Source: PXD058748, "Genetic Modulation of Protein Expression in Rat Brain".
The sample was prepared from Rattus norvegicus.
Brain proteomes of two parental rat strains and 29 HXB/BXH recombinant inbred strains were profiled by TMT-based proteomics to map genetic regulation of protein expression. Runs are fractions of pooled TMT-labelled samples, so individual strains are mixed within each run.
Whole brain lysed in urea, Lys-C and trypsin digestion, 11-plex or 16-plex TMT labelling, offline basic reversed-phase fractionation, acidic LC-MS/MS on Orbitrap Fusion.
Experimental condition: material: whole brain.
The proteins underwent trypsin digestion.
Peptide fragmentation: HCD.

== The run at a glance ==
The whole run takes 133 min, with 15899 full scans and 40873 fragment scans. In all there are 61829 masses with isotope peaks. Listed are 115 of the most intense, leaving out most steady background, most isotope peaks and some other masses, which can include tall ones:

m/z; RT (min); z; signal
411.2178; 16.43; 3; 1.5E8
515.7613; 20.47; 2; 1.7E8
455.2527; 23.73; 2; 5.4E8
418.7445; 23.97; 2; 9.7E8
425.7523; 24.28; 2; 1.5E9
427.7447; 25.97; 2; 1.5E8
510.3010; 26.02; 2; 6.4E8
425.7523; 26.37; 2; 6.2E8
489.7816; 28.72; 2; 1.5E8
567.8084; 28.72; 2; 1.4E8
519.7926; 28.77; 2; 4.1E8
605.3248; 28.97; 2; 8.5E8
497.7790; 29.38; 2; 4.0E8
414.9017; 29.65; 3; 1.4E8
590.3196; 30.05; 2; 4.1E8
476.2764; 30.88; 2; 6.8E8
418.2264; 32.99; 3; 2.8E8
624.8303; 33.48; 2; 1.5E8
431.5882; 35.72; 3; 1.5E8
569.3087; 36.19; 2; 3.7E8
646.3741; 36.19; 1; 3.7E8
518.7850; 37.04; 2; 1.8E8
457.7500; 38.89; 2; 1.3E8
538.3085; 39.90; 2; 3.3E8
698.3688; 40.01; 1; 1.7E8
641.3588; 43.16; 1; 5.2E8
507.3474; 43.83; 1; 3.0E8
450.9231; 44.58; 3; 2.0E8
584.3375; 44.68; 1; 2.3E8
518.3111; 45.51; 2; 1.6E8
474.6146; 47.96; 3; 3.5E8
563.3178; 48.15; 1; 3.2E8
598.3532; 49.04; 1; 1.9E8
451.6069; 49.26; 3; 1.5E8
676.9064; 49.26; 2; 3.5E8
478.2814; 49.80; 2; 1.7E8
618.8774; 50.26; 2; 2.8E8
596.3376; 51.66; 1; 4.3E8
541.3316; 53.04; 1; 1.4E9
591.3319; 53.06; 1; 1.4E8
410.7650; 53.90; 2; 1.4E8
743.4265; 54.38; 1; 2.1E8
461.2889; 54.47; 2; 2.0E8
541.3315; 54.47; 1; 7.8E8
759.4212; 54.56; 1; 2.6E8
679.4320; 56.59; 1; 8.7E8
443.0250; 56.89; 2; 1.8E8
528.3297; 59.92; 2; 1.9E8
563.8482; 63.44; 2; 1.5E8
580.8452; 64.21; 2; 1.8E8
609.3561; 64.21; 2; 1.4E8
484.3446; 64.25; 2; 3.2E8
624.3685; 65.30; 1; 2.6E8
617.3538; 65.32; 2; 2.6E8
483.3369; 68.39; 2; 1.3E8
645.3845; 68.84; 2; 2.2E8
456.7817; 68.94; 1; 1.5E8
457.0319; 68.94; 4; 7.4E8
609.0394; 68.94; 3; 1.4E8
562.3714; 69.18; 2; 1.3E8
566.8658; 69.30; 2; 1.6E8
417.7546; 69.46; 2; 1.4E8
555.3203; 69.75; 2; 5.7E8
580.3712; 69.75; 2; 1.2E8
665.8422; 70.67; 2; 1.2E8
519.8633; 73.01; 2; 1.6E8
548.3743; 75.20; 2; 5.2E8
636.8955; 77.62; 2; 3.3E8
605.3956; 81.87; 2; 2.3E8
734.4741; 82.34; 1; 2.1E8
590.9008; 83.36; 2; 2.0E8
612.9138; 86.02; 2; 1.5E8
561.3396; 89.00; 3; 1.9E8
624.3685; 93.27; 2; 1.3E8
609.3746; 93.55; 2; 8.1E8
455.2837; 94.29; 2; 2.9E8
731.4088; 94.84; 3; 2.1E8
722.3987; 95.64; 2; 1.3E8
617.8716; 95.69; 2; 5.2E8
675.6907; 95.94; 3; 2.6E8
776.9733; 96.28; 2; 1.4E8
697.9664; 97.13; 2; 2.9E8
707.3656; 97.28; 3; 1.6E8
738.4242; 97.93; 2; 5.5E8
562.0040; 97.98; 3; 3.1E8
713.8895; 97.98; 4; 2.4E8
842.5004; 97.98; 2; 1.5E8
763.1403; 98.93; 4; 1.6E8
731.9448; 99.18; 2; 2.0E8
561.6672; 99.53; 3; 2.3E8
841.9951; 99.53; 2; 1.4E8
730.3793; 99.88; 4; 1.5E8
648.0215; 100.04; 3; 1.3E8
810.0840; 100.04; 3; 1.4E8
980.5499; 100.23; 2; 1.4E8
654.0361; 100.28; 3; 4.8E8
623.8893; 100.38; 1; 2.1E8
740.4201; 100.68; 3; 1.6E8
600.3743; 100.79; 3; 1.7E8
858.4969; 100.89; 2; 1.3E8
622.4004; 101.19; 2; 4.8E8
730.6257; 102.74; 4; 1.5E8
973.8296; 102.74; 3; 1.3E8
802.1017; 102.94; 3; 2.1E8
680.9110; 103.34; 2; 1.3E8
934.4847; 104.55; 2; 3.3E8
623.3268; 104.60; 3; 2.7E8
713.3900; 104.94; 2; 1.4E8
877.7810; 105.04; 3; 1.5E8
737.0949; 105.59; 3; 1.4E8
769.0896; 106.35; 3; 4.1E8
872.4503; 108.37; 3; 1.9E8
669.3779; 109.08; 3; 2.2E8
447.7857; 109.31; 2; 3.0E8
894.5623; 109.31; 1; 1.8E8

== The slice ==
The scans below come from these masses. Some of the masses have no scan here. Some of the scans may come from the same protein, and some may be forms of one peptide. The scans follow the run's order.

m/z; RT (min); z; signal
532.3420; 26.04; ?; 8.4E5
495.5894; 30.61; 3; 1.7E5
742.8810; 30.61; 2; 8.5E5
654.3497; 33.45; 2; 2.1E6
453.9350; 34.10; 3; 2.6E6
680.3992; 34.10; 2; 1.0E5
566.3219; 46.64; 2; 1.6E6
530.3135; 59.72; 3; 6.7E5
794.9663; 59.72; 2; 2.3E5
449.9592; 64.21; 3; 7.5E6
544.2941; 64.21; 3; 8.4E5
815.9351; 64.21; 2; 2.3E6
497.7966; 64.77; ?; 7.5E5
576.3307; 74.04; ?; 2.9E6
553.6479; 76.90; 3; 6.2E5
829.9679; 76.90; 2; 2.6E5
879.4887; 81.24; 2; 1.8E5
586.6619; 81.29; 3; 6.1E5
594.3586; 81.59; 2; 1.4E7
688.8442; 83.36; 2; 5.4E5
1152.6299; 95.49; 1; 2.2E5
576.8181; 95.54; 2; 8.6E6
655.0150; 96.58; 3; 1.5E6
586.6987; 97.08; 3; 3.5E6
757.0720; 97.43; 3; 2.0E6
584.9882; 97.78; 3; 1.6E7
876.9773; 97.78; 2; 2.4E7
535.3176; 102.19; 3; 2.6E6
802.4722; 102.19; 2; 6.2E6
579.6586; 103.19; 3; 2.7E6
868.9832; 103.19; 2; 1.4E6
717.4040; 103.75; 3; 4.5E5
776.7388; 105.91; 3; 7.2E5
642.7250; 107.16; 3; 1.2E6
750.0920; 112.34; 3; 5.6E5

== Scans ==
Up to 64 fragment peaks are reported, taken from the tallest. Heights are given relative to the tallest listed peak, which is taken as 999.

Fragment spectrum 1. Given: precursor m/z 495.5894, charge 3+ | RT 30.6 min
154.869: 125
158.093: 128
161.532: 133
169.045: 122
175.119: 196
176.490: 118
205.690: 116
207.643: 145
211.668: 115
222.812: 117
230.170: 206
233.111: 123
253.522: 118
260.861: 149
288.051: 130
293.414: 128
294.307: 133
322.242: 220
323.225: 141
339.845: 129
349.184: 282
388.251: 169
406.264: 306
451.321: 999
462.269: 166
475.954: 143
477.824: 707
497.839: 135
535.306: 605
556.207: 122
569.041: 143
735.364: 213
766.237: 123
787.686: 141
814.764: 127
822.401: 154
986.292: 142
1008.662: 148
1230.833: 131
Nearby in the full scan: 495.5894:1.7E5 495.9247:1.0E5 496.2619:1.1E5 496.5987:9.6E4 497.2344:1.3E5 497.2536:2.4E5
Fragment assignments:
ion	m/z
y_1-NH3+	158.093
y_1+	175.119
y_3+	349.184
b_1+	406.264
y_4+	462.269
b_2+	535.306
y_7+	735.364
y_8+	822.401
Match: [TMTpro]-TEQSGSELSSR
Confidence in the match: 0.99

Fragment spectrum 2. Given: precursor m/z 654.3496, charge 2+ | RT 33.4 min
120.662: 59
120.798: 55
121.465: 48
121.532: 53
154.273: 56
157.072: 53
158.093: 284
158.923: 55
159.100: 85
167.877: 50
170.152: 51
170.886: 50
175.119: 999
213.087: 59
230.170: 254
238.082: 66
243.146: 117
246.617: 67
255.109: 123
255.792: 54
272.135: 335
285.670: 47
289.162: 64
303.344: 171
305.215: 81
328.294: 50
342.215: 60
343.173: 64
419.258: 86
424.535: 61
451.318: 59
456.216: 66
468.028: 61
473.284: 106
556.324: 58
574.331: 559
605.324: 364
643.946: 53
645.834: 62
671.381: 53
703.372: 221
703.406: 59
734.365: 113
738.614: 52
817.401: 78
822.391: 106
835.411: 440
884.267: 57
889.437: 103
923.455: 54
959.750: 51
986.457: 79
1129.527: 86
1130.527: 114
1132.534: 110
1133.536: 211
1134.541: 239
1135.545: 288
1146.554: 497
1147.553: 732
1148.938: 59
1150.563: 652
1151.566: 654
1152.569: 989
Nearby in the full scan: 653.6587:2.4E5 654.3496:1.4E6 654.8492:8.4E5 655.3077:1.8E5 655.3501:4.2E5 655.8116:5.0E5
Fragment assignments:
ion	m/z
y_1-NH3+	158.093
y_1+	175.119
y_2-NH3+	272.135
y_2+	289.162
cleaved tag	305.215
y_3-NH3+	343.173
b_1+	419.258
y_4+	473.284
y_5-H2O+	556.324
y_5+	574.331
b_3+	605.324
precursor-NH3++	645.834
y_6+	703.372
b_4+	734.365
b_5-H2O+	817.401
b_5+	835.411
y_8+	889.437
Match: [TMTpro]-NGEETLANR
Confidence in the match: 0.99

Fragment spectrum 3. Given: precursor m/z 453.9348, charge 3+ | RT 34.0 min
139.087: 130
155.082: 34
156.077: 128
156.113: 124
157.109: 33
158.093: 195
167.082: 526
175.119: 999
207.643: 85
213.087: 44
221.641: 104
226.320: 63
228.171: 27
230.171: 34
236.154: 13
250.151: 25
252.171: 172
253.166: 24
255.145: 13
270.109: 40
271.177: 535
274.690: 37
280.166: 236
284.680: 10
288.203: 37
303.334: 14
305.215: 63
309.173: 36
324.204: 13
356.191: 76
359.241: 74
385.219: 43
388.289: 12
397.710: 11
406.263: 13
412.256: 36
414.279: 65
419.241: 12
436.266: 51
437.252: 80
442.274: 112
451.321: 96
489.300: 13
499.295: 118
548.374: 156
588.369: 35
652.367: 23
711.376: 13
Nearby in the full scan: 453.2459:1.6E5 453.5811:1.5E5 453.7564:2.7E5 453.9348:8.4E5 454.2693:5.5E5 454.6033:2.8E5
Fragment assignments:
ion	m/z
b_1++	221.641
b_2++	250.151
y_2++	274.690
cleaved tag	305.215
b_4++	356.191
b_5-H2O++	397.710
a_1+	414.279
b_1+	442.274
y_1+	451.321
b_2+	499.295
y_2+	548.374
b_4+	711.376
Match: [TMTpro]-HGPDTPK[TMTpro]
Confidence in the match: 0.90

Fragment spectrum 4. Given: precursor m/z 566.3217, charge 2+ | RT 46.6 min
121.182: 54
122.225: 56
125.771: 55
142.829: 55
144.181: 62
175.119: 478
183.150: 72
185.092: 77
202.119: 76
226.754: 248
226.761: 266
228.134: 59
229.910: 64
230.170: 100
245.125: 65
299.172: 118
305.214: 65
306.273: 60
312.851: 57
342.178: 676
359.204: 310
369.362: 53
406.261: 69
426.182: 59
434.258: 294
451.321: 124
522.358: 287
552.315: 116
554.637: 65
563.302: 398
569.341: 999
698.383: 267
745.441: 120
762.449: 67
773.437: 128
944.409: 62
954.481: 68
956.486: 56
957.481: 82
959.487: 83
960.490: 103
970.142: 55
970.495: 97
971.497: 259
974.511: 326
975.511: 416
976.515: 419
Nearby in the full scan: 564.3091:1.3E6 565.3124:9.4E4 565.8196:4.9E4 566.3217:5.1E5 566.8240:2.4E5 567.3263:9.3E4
Fragment assignments:
ion	m/z
y_1+	175.119
int PS	185.092
y_4-NH3++	228.134
y_2-NH3+	245.125
cleaved tag	305.214
y_3-NH3+	342.178
y_3+	359.204
a_1+	406.261
b_1+	434.258
y_5-NH3+	552.315
b_2+	563.302
y_5+	569.341
y_6+	698.383
a_4+	745.441
b_4+	773.437
Match: [TMTpro]-EEPLPSR
Confidence in the match: 0.75

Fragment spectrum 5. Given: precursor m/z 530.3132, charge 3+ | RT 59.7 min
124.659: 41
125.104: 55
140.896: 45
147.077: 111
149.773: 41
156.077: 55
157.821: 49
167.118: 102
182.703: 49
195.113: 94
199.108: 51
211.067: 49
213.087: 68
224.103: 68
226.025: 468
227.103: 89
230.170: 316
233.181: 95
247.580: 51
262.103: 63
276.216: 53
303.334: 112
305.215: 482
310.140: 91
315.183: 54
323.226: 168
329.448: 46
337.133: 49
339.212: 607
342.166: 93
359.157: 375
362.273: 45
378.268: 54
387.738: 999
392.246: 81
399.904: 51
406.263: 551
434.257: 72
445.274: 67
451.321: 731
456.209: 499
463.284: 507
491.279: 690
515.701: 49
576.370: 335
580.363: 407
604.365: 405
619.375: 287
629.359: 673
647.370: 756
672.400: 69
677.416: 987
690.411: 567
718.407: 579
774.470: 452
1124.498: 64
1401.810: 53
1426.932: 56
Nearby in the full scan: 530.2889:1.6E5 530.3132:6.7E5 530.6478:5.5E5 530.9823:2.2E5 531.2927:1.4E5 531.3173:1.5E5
Fragment assignments:
ion	m/z
int PP-CO	167.118
int PP	195.113
int PE-CO	199.108
int PE	227.103
cleaved tag	305.215
y_3++	339.212
a_1+	378.268
y_4++	387.738
b_1+	406.263
b_2-H2O+	445.274
y_1+	451.321
b_2+	463.284
y_2+	580.363
a_4+	619.375
b_4-H2O+	629.359
b_4+	647.370
y_3+	677.416
a_5+	690.411
b_5+	718.407
y_4+	774.470
Match: [TMTpro]-TGPSAPPPEK[TMTpro]
Confidence in the match: 0.99

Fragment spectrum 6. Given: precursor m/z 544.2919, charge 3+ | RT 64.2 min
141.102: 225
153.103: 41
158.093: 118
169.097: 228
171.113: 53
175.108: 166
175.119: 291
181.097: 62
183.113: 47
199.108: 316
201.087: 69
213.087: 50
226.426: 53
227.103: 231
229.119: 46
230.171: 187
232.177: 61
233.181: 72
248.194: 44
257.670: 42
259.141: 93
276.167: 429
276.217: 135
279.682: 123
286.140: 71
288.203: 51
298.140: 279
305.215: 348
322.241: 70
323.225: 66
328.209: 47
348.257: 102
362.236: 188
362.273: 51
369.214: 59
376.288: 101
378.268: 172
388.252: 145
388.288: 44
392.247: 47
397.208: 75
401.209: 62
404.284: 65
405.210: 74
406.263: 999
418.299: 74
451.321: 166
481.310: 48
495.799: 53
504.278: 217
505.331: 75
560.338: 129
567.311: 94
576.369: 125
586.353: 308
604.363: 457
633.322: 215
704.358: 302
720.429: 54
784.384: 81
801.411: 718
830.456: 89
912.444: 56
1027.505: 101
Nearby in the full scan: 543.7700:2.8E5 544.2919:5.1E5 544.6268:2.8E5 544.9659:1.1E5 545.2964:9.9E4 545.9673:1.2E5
Fragment assignments:
ion	m/z
int PA-CO	141.102
y_1-NH3+	158.093
int PA	169.097
int PT-CO	171.113
y_1+	175.119
int PT-H2O	181.097
int PT	199.108
int AE	201.087
int PE	227.103
int EV	229.119
y_2-NH3+	259.141
y_2+	276.167
int EPA	298.140
cleaved tag	305.215
a_1+	378.268
int PAEV	397.208
y_7++	401.209
y_3+	405.210
b_1+	406.263
y_4+	504.278
a_3+	576.369
b_3-H2O+	586.353
b_3+	604.363
y_5+	633.322
y_6+	704.358
y_7-NH3+	784.384
y_7+	801.411
b_5+	830.456
y_8-H2O+	912.444
y_9+	1027.505
Match: [TMTpro]-TPTPEPAEVETR
Confidence in the match: 0.99

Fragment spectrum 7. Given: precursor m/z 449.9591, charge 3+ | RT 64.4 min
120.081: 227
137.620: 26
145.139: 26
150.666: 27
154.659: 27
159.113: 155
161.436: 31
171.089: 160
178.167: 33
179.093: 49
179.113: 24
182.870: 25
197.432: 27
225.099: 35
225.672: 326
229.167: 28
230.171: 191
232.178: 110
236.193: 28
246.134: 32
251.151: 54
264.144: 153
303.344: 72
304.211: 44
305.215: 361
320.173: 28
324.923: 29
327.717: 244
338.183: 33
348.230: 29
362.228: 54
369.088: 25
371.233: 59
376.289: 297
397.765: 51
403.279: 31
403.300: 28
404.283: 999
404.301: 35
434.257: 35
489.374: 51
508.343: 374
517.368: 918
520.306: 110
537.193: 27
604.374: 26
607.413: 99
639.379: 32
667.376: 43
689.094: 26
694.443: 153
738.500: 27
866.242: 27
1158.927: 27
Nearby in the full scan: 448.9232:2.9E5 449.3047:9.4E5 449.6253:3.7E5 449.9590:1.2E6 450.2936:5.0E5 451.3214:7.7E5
Fragment assignments:
ion	m/z
int HS	225.099
int IH	251.151
y_3++	304.211
cleaved tag	305.215
int IHS-H2O	320.173
b_3++	327.717
int IHS	338.183
b_4-H2O++	362.228
b_4++	371.233
a_1+	376.289
b_1+	404.283
a_2+	489.374
y_2+	508.343
b_2+	517.368
y_3+	607.413
y_4+	694.443
Match: [TMTpro]-VIHSVGK[TMTpro]
Confidence in the match: 0.90

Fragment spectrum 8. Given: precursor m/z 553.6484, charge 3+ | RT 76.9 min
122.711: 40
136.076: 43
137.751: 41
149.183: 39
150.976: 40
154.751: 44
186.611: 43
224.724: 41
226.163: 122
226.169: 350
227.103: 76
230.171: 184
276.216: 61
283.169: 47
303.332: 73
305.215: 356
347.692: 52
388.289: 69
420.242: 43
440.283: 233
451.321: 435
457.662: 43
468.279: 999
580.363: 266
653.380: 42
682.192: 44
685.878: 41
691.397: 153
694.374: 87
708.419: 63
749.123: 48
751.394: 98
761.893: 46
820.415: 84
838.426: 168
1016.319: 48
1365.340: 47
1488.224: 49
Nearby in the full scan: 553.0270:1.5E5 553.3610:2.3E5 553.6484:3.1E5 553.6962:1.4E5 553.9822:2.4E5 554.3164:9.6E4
Fragment assignments:
ion	m/z
Imm-Y	136.076
y_1++	226.163
int PE	227.103
cleaved tag	305.215
a_1+	440.283
y_1+	451.321
b_1+	468.279
y_2+	580.363
y_3-NH3+	691.397
b_3+	694.374
y_3+	708.419
b_4+	751.394
b_5-H2O+	820.415
b_5+	838.426
Match: [TMTpro]-YPEGSLQEK[TMTpro]
Confidence in the match: 0.99

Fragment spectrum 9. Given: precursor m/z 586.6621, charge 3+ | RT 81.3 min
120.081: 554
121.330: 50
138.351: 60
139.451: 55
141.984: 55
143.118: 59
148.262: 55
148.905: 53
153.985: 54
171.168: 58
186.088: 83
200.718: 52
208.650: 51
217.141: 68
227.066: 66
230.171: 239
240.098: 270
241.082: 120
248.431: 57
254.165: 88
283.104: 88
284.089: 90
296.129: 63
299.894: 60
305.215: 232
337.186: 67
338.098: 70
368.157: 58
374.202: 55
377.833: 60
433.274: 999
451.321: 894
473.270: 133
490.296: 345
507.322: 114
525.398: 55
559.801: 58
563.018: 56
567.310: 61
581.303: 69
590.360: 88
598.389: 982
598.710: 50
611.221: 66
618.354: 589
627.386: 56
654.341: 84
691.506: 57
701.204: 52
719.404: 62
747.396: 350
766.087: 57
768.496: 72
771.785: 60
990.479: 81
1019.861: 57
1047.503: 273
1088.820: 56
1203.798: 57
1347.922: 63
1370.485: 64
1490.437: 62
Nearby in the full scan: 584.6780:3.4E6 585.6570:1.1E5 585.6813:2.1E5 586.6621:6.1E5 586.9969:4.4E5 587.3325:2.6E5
Fragment assignments:
ion	m/z
Imm-F	120.081
int GQ	186.088
cleaved tag	305.215
b_1+	433.274
y_1+	451.321
b_2-NH3+	473.270
b_2+	490.296
a_3+	590.360
y_2+	598.389
b_3+	618.354
a_4+	719.404
b_4+	747.396
y_4+	768.496
b_6+	990.479
b_7+	1047.503
Match: [TMTpro]-QGQEQDGIFK[TMTpro]
Confidence in the match: 0.99

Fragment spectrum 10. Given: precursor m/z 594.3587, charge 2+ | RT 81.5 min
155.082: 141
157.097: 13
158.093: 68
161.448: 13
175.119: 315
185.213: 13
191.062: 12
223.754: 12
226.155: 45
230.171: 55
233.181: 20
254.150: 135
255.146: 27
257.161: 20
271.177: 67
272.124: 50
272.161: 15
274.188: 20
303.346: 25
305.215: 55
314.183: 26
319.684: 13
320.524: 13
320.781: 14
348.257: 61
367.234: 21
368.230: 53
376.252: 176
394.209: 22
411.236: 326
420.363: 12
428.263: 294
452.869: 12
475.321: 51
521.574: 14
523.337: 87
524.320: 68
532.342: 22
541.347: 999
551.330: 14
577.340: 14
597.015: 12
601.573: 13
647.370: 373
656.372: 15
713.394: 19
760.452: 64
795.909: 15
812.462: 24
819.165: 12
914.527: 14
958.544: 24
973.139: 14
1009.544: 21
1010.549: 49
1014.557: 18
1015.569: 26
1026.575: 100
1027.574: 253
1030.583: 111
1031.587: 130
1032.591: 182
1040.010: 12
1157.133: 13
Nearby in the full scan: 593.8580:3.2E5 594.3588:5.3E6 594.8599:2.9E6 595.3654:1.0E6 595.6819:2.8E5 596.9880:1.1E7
Fragment assignments:
ion	m/z
int VG	157.097
y_1-NH3+	158.093
y_1+	175.119
y_2-NH3+	257.161
y_5++	271.177
int VGD	272.124
y_2+	274.188
cleaved tag	305.215
y_6-H2O++	319.684
a_1+	348.257
int GIPV	367.234
b_1+	376.252
b_2+	475.321
y_5-NH3+	524.320
b_3+	532.342
y_5+	541.347
b_4+	647.370
y_6+	656.372
y_7+	713.394
y_8+	812.462
b_7+	914.527
Match: [TMTpro]-AVGDGIPVR
Confidence in the match: 0.25

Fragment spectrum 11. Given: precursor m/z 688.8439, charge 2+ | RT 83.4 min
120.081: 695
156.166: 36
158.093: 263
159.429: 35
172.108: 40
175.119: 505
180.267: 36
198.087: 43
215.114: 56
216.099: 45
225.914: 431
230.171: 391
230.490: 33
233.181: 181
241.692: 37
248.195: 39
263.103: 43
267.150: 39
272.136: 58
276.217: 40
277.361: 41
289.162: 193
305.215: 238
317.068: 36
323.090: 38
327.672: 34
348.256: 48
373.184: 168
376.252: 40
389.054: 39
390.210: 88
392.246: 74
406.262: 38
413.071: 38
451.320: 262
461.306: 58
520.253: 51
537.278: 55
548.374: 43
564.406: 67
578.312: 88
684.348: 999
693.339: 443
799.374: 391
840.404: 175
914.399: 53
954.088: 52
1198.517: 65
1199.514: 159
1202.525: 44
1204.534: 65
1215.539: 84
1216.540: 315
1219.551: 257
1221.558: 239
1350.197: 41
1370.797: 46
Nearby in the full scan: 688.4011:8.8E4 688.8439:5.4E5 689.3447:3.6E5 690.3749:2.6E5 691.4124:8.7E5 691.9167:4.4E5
Fragment assignments:
ion	m/z
Imm-F	120.081
y_1-NH3+	158.093
y_1+	175.119
int TGG-H2O	198.087
y_2-NH3+	215.114
int TGG	216.099
int DF	263.103
y_3-NH3+	272.136
y_3+	289.162
cleaved tag	305.215
y_4-NH3+	373.184
y_4+	390.210
b_1+	392.246
y_5-NH3+	520.253
y_5+	537.278
b_3+	578.312
y_6+	684.348
b_4+	693.339
y_7+	799.374
b_5+	840.404
y_8+	914.399
Match: [TMTpro]-SADDFFTGGR
Confidence in the match: 0.99

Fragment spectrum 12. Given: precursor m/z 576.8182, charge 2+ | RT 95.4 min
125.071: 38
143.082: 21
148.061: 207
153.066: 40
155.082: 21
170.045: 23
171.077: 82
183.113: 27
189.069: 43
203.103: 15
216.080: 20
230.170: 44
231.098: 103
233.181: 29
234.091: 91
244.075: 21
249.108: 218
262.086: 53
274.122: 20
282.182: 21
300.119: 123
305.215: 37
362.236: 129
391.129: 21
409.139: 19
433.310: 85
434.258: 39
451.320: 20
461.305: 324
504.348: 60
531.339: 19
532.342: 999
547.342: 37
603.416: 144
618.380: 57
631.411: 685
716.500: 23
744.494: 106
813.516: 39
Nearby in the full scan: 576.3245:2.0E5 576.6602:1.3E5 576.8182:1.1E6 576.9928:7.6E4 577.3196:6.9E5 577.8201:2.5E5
Fragment assignments:
ion	m/z
y_1+	148.061
y_2-H2O+	231.098
int C[Carbamidomethyl]T-CO	234.091
int C[Carbamidomethyl]T-H2O	244.075
y_2+	249.108
int C[Carbamidomethyl]T	262.086
int LC[Carbamidomethyl]	274.122
cleaved tag	305.215
b_1+	362.236
y_3-H2O+	391.129
y_3+	409.139
a_2+	433.310
b_2+	461.305
a_3+	504.348
b_3+	532.342
a_4+	603.416
b_4+	631.411
a_5+	716.500
b_5+	744.494
Match: [TMTpro]-GVAVLC[Carbamidomethyl]TE
Confidence in the match: 0.99

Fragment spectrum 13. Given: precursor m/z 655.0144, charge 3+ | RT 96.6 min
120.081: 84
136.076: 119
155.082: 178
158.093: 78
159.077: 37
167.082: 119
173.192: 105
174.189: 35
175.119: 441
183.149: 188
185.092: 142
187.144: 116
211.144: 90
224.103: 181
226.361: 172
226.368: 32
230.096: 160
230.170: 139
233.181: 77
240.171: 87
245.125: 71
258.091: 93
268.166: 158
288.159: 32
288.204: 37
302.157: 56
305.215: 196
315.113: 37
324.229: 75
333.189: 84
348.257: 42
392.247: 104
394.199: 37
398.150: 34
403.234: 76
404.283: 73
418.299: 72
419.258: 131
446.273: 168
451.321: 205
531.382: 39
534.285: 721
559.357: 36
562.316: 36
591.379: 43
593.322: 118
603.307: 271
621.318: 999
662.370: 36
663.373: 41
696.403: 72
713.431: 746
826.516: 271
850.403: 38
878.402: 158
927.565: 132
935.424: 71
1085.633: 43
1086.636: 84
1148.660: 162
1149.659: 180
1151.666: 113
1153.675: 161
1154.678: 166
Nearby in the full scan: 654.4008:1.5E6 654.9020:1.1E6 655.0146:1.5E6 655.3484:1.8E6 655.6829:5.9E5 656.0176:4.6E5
Fragment assignments:
ion	m/z
int GP	155.082
y_1-NH3+	158.093
int GT	159.077
int SP-H2O	167.082
y_1+	175.119
int PI-CO	183.149
int SP	185.092
int PI	211.144
int PC[Carbamidomethyl]-CO	230.096
y_2-NH3+	245.125
int PC[Carbamidomethyl]	258.091
int IGP	268.166
cleaved tag	305.215
int PC[Carbamidomethyl]G	315.113
int PIL	324.229
y_3+	333.189
b_1+	419.258
y_4+	446.273
b_2+	534.285
y_5+	559.357
a_3+	593.322
b_3-H2O+	603.307
b_3+	621.318
y_7-NH3+	696.403
y_7+	713.431
y_8+	826.516
a_5+	850.403
b_5+	878.402
y_9+	927.565
b_6+	935.424
y_11+	1085.633
Match: [TMTpro]-NDSPC[Carbamidomethyl]GTTIGPILASR
Confidence in the match: 0.99

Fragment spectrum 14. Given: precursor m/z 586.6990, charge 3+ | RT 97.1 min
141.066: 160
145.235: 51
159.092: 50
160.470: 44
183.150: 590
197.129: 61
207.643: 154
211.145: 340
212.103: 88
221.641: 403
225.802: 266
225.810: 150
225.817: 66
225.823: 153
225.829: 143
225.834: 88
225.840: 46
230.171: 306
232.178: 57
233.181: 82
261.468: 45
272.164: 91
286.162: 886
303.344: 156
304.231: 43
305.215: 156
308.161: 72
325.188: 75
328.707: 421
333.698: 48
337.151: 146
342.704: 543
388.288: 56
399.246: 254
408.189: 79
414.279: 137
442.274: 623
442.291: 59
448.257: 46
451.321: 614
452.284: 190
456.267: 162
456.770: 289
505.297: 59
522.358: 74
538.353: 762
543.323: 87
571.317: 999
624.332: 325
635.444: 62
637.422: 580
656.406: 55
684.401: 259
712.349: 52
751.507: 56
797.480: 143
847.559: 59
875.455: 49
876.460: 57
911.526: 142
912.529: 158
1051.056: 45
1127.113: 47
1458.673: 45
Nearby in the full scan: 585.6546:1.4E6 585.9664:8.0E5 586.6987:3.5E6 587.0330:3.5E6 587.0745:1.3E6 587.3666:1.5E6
Fragment assignments:
ion	m/z
int PL-CO	183.150
int PL	211.145
int NP	212.103
b_1++	221.641
b_2++	286.162
cleaved tag	305.215
int LNP	325.188
b_3-H2O++	333.698
b_3++	342.704
b_4++	399.246
a_1+	414.279
b_1+	442.274
y_1+	451.321
b_5++	456.267
y_2+	538.353
a_2+	543.323
b_2+	571.317
y_3+	637.422
a_3+	656.406
b_3+	684.401
b_4+	797.480
y_5+	847.559
b_5+	911.526
b_5+ isotope	912.529
Match: [TMTpro]-HEILNPLVSK[TMTpro]
Confidence in the match: 0.99

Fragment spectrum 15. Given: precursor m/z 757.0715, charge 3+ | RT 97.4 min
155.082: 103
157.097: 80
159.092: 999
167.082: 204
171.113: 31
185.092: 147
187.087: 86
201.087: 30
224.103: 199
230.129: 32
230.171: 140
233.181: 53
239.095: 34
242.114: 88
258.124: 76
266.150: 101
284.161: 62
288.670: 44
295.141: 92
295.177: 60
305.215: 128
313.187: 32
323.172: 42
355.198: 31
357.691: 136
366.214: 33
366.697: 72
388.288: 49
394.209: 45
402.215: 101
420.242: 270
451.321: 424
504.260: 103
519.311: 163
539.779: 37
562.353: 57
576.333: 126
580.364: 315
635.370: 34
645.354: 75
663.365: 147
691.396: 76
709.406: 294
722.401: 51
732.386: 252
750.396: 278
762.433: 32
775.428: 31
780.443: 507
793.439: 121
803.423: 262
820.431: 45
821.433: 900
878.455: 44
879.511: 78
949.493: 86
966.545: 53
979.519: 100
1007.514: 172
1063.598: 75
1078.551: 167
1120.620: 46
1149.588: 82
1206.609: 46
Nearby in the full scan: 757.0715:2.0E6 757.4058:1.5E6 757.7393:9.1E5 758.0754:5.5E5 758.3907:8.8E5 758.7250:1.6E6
Fragment assignments:
ion	m/z
int GP	155.082
int VG	157.097
Imm-W	159.092
int PS-H2O	167.082
int VA	171.113
int PS	185.092
int AE	201.087
int GPS-H2O	224.103
int AW-CO	230.129
int GPS	242.114
int AW	258.124
int PSV-H2O	266.150
int PSV	284.161
cleaved tag	305.215
int PSVA	355.198
b_1+	420.242
y_1+	451.321
b_2+	519.311
y_2-H2O+	562.353
b_3+	576.333
y_2+	580.364
a_4+	635.370
b_4-H2O+	645.354
b_4+	663.365
y_3-H2O+	691.396
y_3+	709.406
a_5+	722.401
b_5-H2O+	732.386
b_5+	750.396
y_4-H2O+	762.433
y_4+	780.443
a_6+	793.439
b_6-H2O+	803.423
b_6+	821.433
y_5+	879.511
y_6+	966.545
a_7+	979.519
b_7+	1007.514
y_7+	1063.598
b_8+	1078.551
y_8+	1120.620
b_9+	1149.588
b_10+	1206.609
Match: [TMTpro]-DVGSSAWAAGPSVAEEK[TMTpro]
Confidence in the match: 0.99

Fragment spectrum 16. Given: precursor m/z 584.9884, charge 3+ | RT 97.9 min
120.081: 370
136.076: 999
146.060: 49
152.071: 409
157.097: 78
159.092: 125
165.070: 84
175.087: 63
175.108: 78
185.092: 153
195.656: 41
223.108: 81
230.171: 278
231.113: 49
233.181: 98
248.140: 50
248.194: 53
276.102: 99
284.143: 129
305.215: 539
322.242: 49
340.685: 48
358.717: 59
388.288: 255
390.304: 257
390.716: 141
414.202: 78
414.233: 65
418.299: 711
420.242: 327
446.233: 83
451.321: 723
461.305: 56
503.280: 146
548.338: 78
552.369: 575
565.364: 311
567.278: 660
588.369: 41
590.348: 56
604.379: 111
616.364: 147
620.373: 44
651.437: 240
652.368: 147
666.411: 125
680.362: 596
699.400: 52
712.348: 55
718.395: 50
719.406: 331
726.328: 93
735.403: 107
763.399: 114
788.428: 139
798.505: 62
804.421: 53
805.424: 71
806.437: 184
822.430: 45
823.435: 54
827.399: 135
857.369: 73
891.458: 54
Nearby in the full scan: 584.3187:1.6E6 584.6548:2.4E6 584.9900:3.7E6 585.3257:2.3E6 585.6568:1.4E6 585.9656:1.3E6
Fragment assignments:
ion	m/z
Imm-F	120.081
cleaved tag	305.215
b_1+	420.242
y_1+	451.321
b_2-CH4SO+	503.280
y_2+	552.369
b_2+	567.278
b_3-CH4SO+	616.364
y_3+	651.437
a_3+	652.368
b_3+	680.362
b_4-CH4SO+	763.399
y_4+	798.505
b_4+	827.399
b_5-CH4SO+	891.458
Match: [TMTpro]-DM[Oxidation]LM[Oxidation]QFVTK[TMTpro]
Confidence in the match: 0.99

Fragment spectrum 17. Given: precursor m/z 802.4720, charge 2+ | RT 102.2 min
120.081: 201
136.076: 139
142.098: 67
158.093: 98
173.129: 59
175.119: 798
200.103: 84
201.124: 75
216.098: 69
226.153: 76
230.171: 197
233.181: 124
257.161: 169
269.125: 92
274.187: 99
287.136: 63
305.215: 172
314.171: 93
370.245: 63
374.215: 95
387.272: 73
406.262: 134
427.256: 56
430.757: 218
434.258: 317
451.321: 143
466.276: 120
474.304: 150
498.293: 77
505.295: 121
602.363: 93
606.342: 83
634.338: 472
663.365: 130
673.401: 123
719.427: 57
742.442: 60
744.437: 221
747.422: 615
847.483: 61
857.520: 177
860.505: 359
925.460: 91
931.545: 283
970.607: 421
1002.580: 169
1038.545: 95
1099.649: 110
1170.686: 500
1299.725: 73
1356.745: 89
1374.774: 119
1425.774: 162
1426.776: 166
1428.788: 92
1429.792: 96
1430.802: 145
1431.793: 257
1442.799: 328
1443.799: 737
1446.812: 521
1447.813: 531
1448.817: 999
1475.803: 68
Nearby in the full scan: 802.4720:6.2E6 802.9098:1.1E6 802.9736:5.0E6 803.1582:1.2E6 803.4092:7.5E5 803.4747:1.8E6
Fragment assignments:
ion	m/z
y_1-NH3+	158.093
int SL-CO	173.129
y_1+	175.119
int AQ	200.103
int SL	201.124
int QS	216.098
y_2-NH3+	257.161
int AQS-H2O	269.125
y_2+	274.187
int AQS	287.136
cleaved tag	305.215
int AEL	314.171
y_3-NH3+	370.245
y_3+	387.272
a_1+	406.262
int AELL	427.256
b_1+	434.258
y_4+	474.304
b_2+	505.295
y_5+	602.363
a_3+	606.342
b_3+	634.338
y_6+	673.401
a_4+	719.427
y_7+	744.437
b_4+	747.422
y_8+	857.520
b_5+	860.505
b_6+	931.545
y_9+	970.607
b_7+	1002.580
y_10+	1099.649
y_11+	1170.686
Match: [TMTpro]-EAELLAAQSLVR
Confidence in the match: 0.99

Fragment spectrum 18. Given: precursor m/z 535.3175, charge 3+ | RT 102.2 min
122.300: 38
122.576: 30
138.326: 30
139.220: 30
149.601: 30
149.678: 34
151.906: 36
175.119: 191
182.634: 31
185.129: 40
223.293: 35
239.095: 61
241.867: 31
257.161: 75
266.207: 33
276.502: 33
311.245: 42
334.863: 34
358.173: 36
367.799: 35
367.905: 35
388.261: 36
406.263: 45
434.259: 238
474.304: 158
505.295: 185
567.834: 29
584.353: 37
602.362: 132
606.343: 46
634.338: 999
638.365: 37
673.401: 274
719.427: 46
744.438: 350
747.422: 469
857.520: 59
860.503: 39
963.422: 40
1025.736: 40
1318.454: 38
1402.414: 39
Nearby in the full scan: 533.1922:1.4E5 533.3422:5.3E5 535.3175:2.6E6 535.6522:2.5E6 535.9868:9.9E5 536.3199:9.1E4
Same neutral mass as scan 17, at another charge and at about the same time. Recurring here: scan 17's b_4+, b_5+, y_1+, y_4+, y_5+, y_6+, y_7+ and y_8+.
Fragment assignments:
ion	m/z
y_1+	175.119
int LA	185.129
y_2-NH3+	257.161
int AAQS	358.173
a_1+	406.263
b_1+	434.259
y_4+	474.304
b_2+	505.295
y_5-H2O+	584.353
y_5+	602.362
a_3+	606.343
b_3+	634.338
y_6+	673.401
a_4+	719.427
y_7+	744.438
b_4+	747.422
y_8+	857.520
b_5+	860.503
Match: [TMTpro]-EAELLAAQSLVR
Confidence in the match: 0.99

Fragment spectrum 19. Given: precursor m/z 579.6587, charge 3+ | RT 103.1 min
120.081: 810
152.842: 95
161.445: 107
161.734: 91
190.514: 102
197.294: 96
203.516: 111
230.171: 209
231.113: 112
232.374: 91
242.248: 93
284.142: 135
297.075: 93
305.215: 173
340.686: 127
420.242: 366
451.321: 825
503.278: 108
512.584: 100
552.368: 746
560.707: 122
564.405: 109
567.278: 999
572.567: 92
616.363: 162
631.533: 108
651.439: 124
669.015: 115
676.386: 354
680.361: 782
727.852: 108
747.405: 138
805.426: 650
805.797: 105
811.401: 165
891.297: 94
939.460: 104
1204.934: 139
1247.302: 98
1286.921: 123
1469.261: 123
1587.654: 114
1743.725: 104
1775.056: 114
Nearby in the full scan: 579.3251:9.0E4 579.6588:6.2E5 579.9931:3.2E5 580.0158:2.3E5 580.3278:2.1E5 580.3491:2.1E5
Against scan 16, this peptide measures about 15.99 Da lighter. Recurring here: that scan's b_1+, b_2+, b_3+, y_1+, y_2+ and y_3+. Moved by the same mass: that scan's b_4+ to 811.401.
Fragment assignments:
ion	m/z
Imm-F	120.081
cleaved tag	305.215
b_1+	420.242
y_1+	451.321
b_2-CH4SO+	503.278
y_2+	552.368
b_2+	567.278
b_3-CH4SO+	616.363
y_3+	651.439
b_3+	680.361
b_4-CH4SO+	747.405
b_4+	811.401
b_5+	939.460
Match: [TMTpro]-DM[Oxidation]LMQFVTK[TMTpro]
Confidence in the match: 0.99

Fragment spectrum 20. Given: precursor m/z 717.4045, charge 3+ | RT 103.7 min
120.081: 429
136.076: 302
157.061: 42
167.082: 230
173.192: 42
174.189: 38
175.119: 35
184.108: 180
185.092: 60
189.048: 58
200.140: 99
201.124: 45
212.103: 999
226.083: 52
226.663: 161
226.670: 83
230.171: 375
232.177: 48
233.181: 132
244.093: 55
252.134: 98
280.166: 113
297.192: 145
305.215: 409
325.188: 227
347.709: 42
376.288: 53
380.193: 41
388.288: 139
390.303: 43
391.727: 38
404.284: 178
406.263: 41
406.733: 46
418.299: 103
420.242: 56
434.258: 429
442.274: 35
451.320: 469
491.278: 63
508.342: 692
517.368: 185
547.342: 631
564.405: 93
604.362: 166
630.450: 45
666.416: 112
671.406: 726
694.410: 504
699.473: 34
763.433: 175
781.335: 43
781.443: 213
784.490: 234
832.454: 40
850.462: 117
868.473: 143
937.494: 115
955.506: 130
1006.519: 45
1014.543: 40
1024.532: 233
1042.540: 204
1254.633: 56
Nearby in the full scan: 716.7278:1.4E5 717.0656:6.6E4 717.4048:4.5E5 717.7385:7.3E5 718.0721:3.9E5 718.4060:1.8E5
Fragment assignments:
ion	m/z
Imm-F	120.081
Imm-Y	136.076
int SP-H2O	167.082
int PN-CO	184.108
int SP	185.092
int PN	212.103
cleaved tag	305.215
int PNI	325.188
a_1+	406.263
b_1+	434.258
y_1+	451.320
y_2+	508.342
b_2+	547.342
a_3+	666.416
y_3+	671.406
b_3+	694.410
b_4-H2O+	763.433
b_4+	781.443
y_4+	784.490
b_5-H2O+	850.462
b_5+	868.473
b_6-H2O+	937.494
b_6+	955.506
a_7+	1014.543
b_7-H2O+	1024.532
b_7+	1042.540
Match: [TMTpro]-ELFSSSSPNIIYGK[TMTpro]
Confidence in the match: 0.99

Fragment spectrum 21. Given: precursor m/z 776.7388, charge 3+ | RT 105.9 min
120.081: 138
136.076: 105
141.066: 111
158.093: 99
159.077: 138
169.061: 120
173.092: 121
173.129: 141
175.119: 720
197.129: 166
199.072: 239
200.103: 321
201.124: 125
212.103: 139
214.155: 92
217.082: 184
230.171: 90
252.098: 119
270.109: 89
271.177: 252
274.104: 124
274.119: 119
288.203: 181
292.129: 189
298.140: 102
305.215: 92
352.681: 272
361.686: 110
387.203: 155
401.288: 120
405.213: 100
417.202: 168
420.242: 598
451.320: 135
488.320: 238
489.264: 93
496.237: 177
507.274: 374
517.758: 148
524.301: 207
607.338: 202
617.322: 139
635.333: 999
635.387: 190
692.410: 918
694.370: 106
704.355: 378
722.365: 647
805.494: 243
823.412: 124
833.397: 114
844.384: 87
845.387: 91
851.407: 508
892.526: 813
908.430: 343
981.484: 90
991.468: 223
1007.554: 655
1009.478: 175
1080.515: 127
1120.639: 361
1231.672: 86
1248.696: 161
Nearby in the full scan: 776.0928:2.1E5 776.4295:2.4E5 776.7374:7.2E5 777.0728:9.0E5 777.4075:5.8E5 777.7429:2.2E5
Fragment assignments:
ion	m/z
Imm-F	120.081
int GT-H2O	141.066
y_1-NH3+	158.093
int GT	159.077
int TA	173.092
int SI-CO	173.129
y_1+	175.119
int SE-H2O	199.072
int AQ	200.103
int SI	201.124
int SE	217.082
y_2-NH3+	271.177
int SEG	274.104
int GFS-H2O	274.119
y_2+	288.203
int GFS	292.129
cleaved tag	305.215
y_3+	401.288
int SIGF	405.213
b_1+	420.242
y_4+	488.320
b_2-H2O+	489.264
b_2+	507.274
a_3+	607.338
b_3-H2O+	617.322
b_3+	635.333
y_5+	635.387
y_6+	692.410
a_4+	694.370
b_4-H2O+	704.355
b_4+	722.365
y_7+	805.494
a_5+	823.412
b_5-H2O+	833.397
b_5+	851.407
y_8+	892.526
b_6+	908.430
a_7+	981.484
b_7-H2O+	991.468
y_9+	1007.554
b_7+	1009.478
b_8+	1080.515
y_10+	1120.639
y_11-NH3+	1231.672
y_11+	1248.696
Match: [TMTpro]-DSQSEGTAQLDSIGFSIIR
Confidence in the match: 0.99

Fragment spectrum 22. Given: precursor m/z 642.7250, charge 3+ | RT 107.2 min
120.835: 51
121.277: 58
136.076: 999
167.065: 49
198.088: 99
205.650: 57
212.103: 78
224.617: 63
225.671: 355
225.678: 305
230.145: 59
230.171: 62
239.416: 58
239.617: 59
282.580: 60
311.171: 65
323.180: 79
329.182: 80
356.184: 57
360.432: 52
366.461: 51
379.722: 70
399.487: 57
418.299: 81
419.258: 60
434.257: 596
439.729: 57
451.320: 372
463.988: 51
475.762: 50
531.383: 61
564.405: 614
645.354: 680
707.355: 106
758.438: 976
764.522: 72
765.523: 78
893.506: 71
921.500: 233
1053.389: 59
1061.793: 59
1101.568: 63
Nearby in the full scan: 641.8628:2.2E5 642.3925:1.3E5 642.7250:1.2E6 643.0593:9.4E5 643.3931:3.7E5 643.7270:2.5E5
Fragment assignments:
ion	m/z
Imm-Y	136.076
int PN	212.103
int IQS-H2O	311.171
int IQS	329.182
b_1+	434.257
y_1+	451.320
y_2+	564.405
b_3+	645.354
b_4+	758.438
y_4+	764.522
a_5+	893.506
b_5+	921.500
Match: [TMTpro]-EPNLYIQSILK[TMTpro]
Confidence in the match: 0.99

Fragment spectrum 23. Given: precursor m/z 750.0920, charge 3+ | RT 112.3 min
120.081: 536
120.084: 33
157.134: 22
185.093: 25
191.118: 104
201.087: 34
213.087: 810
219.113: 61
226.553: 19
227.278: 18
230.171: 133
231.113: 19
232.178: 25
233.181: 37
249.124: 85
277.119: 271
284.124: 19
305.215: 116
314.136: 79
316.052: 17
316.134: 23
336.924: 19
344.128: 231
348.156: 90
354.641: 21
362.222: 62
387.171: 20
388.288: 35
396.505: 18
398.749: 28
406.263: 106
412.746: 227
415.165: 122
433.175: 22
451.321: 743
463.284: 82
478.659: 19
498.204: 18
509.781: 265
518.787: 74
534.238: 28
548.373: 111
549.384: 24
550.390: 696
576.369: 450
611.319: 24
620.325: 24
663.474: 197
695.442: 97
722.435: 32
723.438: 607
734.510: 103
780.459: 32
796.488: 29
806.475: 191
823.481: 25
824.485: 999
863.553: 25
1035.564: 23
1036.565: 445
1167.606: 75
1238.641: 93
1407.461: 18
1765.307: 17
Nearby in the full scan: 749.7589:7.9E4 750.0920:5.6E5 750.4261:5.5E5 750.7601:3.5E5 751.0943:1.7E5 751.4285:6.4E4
Fragment assignments:
ion	m/z
Imm-F	120.081
int PD-CO	185.093
int AF-CO	191.118
int EA	201.087
int PD	213.087
int AF	219.113
int FT-H2O	231.113
int FT	249.124
int FE	277.119
cleaved tag	305.215
int TPD	314.136
int PDM	344.128
int AFE	348.156
b_1+	406.263
int PDMA	415.165
y_1+	451.321
b_2+	463.284
a_3+	548.373
y_2+	550.390
b_3+	576.369
y_3+	663.474
a_4+	695.442
b_4+	723.438
y_4+	734.510
a_5+	796.488
b_5-H2O+	806.475
b_5+	824.485
y_5+	863.553
b_7+	1036.565
b_8+	1167.606
b_9+	1238.641
Match: [TMTpro]-TGLFTPDMAFEAIVK[TMTpro]
Confidence in the match: 0.99

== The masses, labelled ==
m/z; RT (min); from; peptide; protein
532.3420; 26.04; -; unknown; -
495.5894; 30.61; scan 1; [TMTpro]-TEQSGSELSSR; Hip1r
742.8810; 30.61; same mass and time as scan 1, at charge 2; [TMTpro]-TEQSGSELSSR; Hip1r
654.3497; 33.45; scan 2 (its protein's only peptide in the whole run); [TMTpro]-NGEETLANR; Gpc5 (rests on one peptide)
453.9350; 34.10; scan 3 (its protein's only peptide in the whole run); [TMTpro]-HGPDTPK[TMTpro]; Tsc1 (rests on one peptide)
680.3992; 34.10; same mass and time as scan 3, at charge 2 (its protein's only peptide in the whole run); [TMTpro]-HGPDTPK[TMTpro]; Tsc1 (rests on one peptide)
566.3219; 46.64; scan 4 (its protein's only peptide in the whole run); [TMTpro]-EEPLPSR (uncertain); Arap1, if the peptide is right (rests on one peptide)
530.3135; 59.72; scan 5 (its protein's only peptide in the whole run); [TMTpro]-TGPSAPPPEK[TMTpro]; Kcnk4 (rests on one peptide)
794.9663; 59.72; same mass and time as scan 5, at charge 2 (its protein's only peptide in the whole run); [TMTpro]-TGPSAPPPEK[TMTpro]; Kcnk4 (rests on one peptide)
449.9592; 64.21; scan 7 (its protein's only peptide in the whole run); [TMTpro]-VIHSVGK[TMTpro]; Atxn10 (rests on one peptide)
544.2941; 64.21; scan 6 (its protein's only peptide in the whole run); [TMTpro]-TPTPEPAEVETR; Nrbp1 (rests on one peptide)
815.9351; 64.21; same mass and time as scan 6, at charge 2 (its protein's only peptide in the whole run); [TMTpro]-TPTPEPAEVETR; Nrbp1 (rests on one peptide)
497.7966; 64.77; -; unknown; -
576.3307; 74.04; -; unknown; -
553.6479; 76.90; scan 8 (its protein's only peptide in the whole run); [TMTpro]-YPEGSLQEK[TMTpro]; Epb42 (rests on one peptide)
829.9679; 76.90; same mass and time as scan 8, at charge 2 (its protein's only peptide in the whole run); [TMTpro]-YPEGSLQEK[TMTpro]; Epb42 (rests on one peptide)
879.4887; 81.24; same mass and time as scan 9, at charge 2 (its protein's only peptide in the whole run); [TMTpro]-QGQEQDGIFK[TMTpro]; Nbas (rests on one peptide)
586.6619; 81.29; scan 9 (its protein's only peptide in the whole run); [TMTpro]-QGQEQDGIFK[TMTpro]; Nbas (rests on one peptide)
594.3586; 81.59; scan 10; [TMTpro]-AVGDGIPVR (only a guess); -
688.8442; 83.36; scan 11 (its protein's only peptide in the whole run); [TMTpro]-SADDFFTGGR; Slc5a5 (rests on one peptide)
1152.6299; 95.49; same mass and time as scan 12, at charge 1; [TMTpro]-GVAVLC[Carbamidomethyl]TE; Dync1h1
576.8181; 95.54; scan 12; [TMTpro]-GVAVLC[Carbamidomethyl]TE; Dync1h1
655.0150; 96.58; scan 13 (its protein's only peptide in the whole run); [TMTpro]-NDSPC[Carbamidomethyl]GTTIGPILASR; Dnpep (rests on one peptide)
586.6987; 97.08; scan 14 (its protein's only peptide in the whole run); [TMTpro]-HEILNPLVSK[TMTpro]; Ppp4r4 (rests on one peptide)
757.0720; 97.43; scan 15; [TMTpro]-DVGSSAWAAGPSVAEEK[TMTpro]; Ppp6r2
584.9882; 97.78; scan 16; [TMTpro]-DM[Oxidation]LM[Oxidation]QFVTK[TMTpro]; Dnm1
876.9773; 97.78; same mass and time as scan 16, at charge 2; [TMTpro]-DM[Oxidation]LM[Oxidation]QFVTK[TMTpro]; Dnm1
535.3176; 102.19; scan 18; [TMTpro]-EAELLAAQSLVR; Hip1r
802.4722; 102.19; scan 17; [TMTpro]-EAELLAAQSLVR; Hip1r
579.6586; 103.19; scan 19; [TMTpro]-DM[Oxidation]LMQFVTK[TMTpro]; Dnm1
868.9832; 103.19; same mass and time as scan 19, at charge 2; [TMTpro]-DM[Oxidation]LMQFVTK[TMTpro]; Dnm1
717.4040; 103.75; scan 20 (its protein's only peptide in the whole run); [TMTpro]-ELFSSSSPNIIYGK[TMTpro]; Timm21 (rests on one peptide)
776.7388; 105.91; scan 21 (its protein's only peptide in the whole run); [TMTpro]-DSQSEGTAQLDSIGFSIIR; Arhgap26 (rests on one peptide)
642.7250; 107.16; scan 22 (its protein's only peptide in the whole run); [TMTpro]-EPNLYIQSILK[TMTpro]; Ralgapb (rests on one peptide)
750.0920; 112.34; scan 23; [TMTpro]-TGLFTPDMAFEAIVK[TMTpro]; a variant or close relative of Dnm1

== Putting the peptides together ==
- Scans 1, 17 and 18: 2 peptides of Huntingtin-interacting protein 1-related protein (Hip1r, Q99PW9). These scans cover residues 550-560 and 579-590 of its 1079 residues.
- Scans 16, 19 and 23: 2 peptides of Dynamin-1 (Dnm1, P21575) or of its close relatives.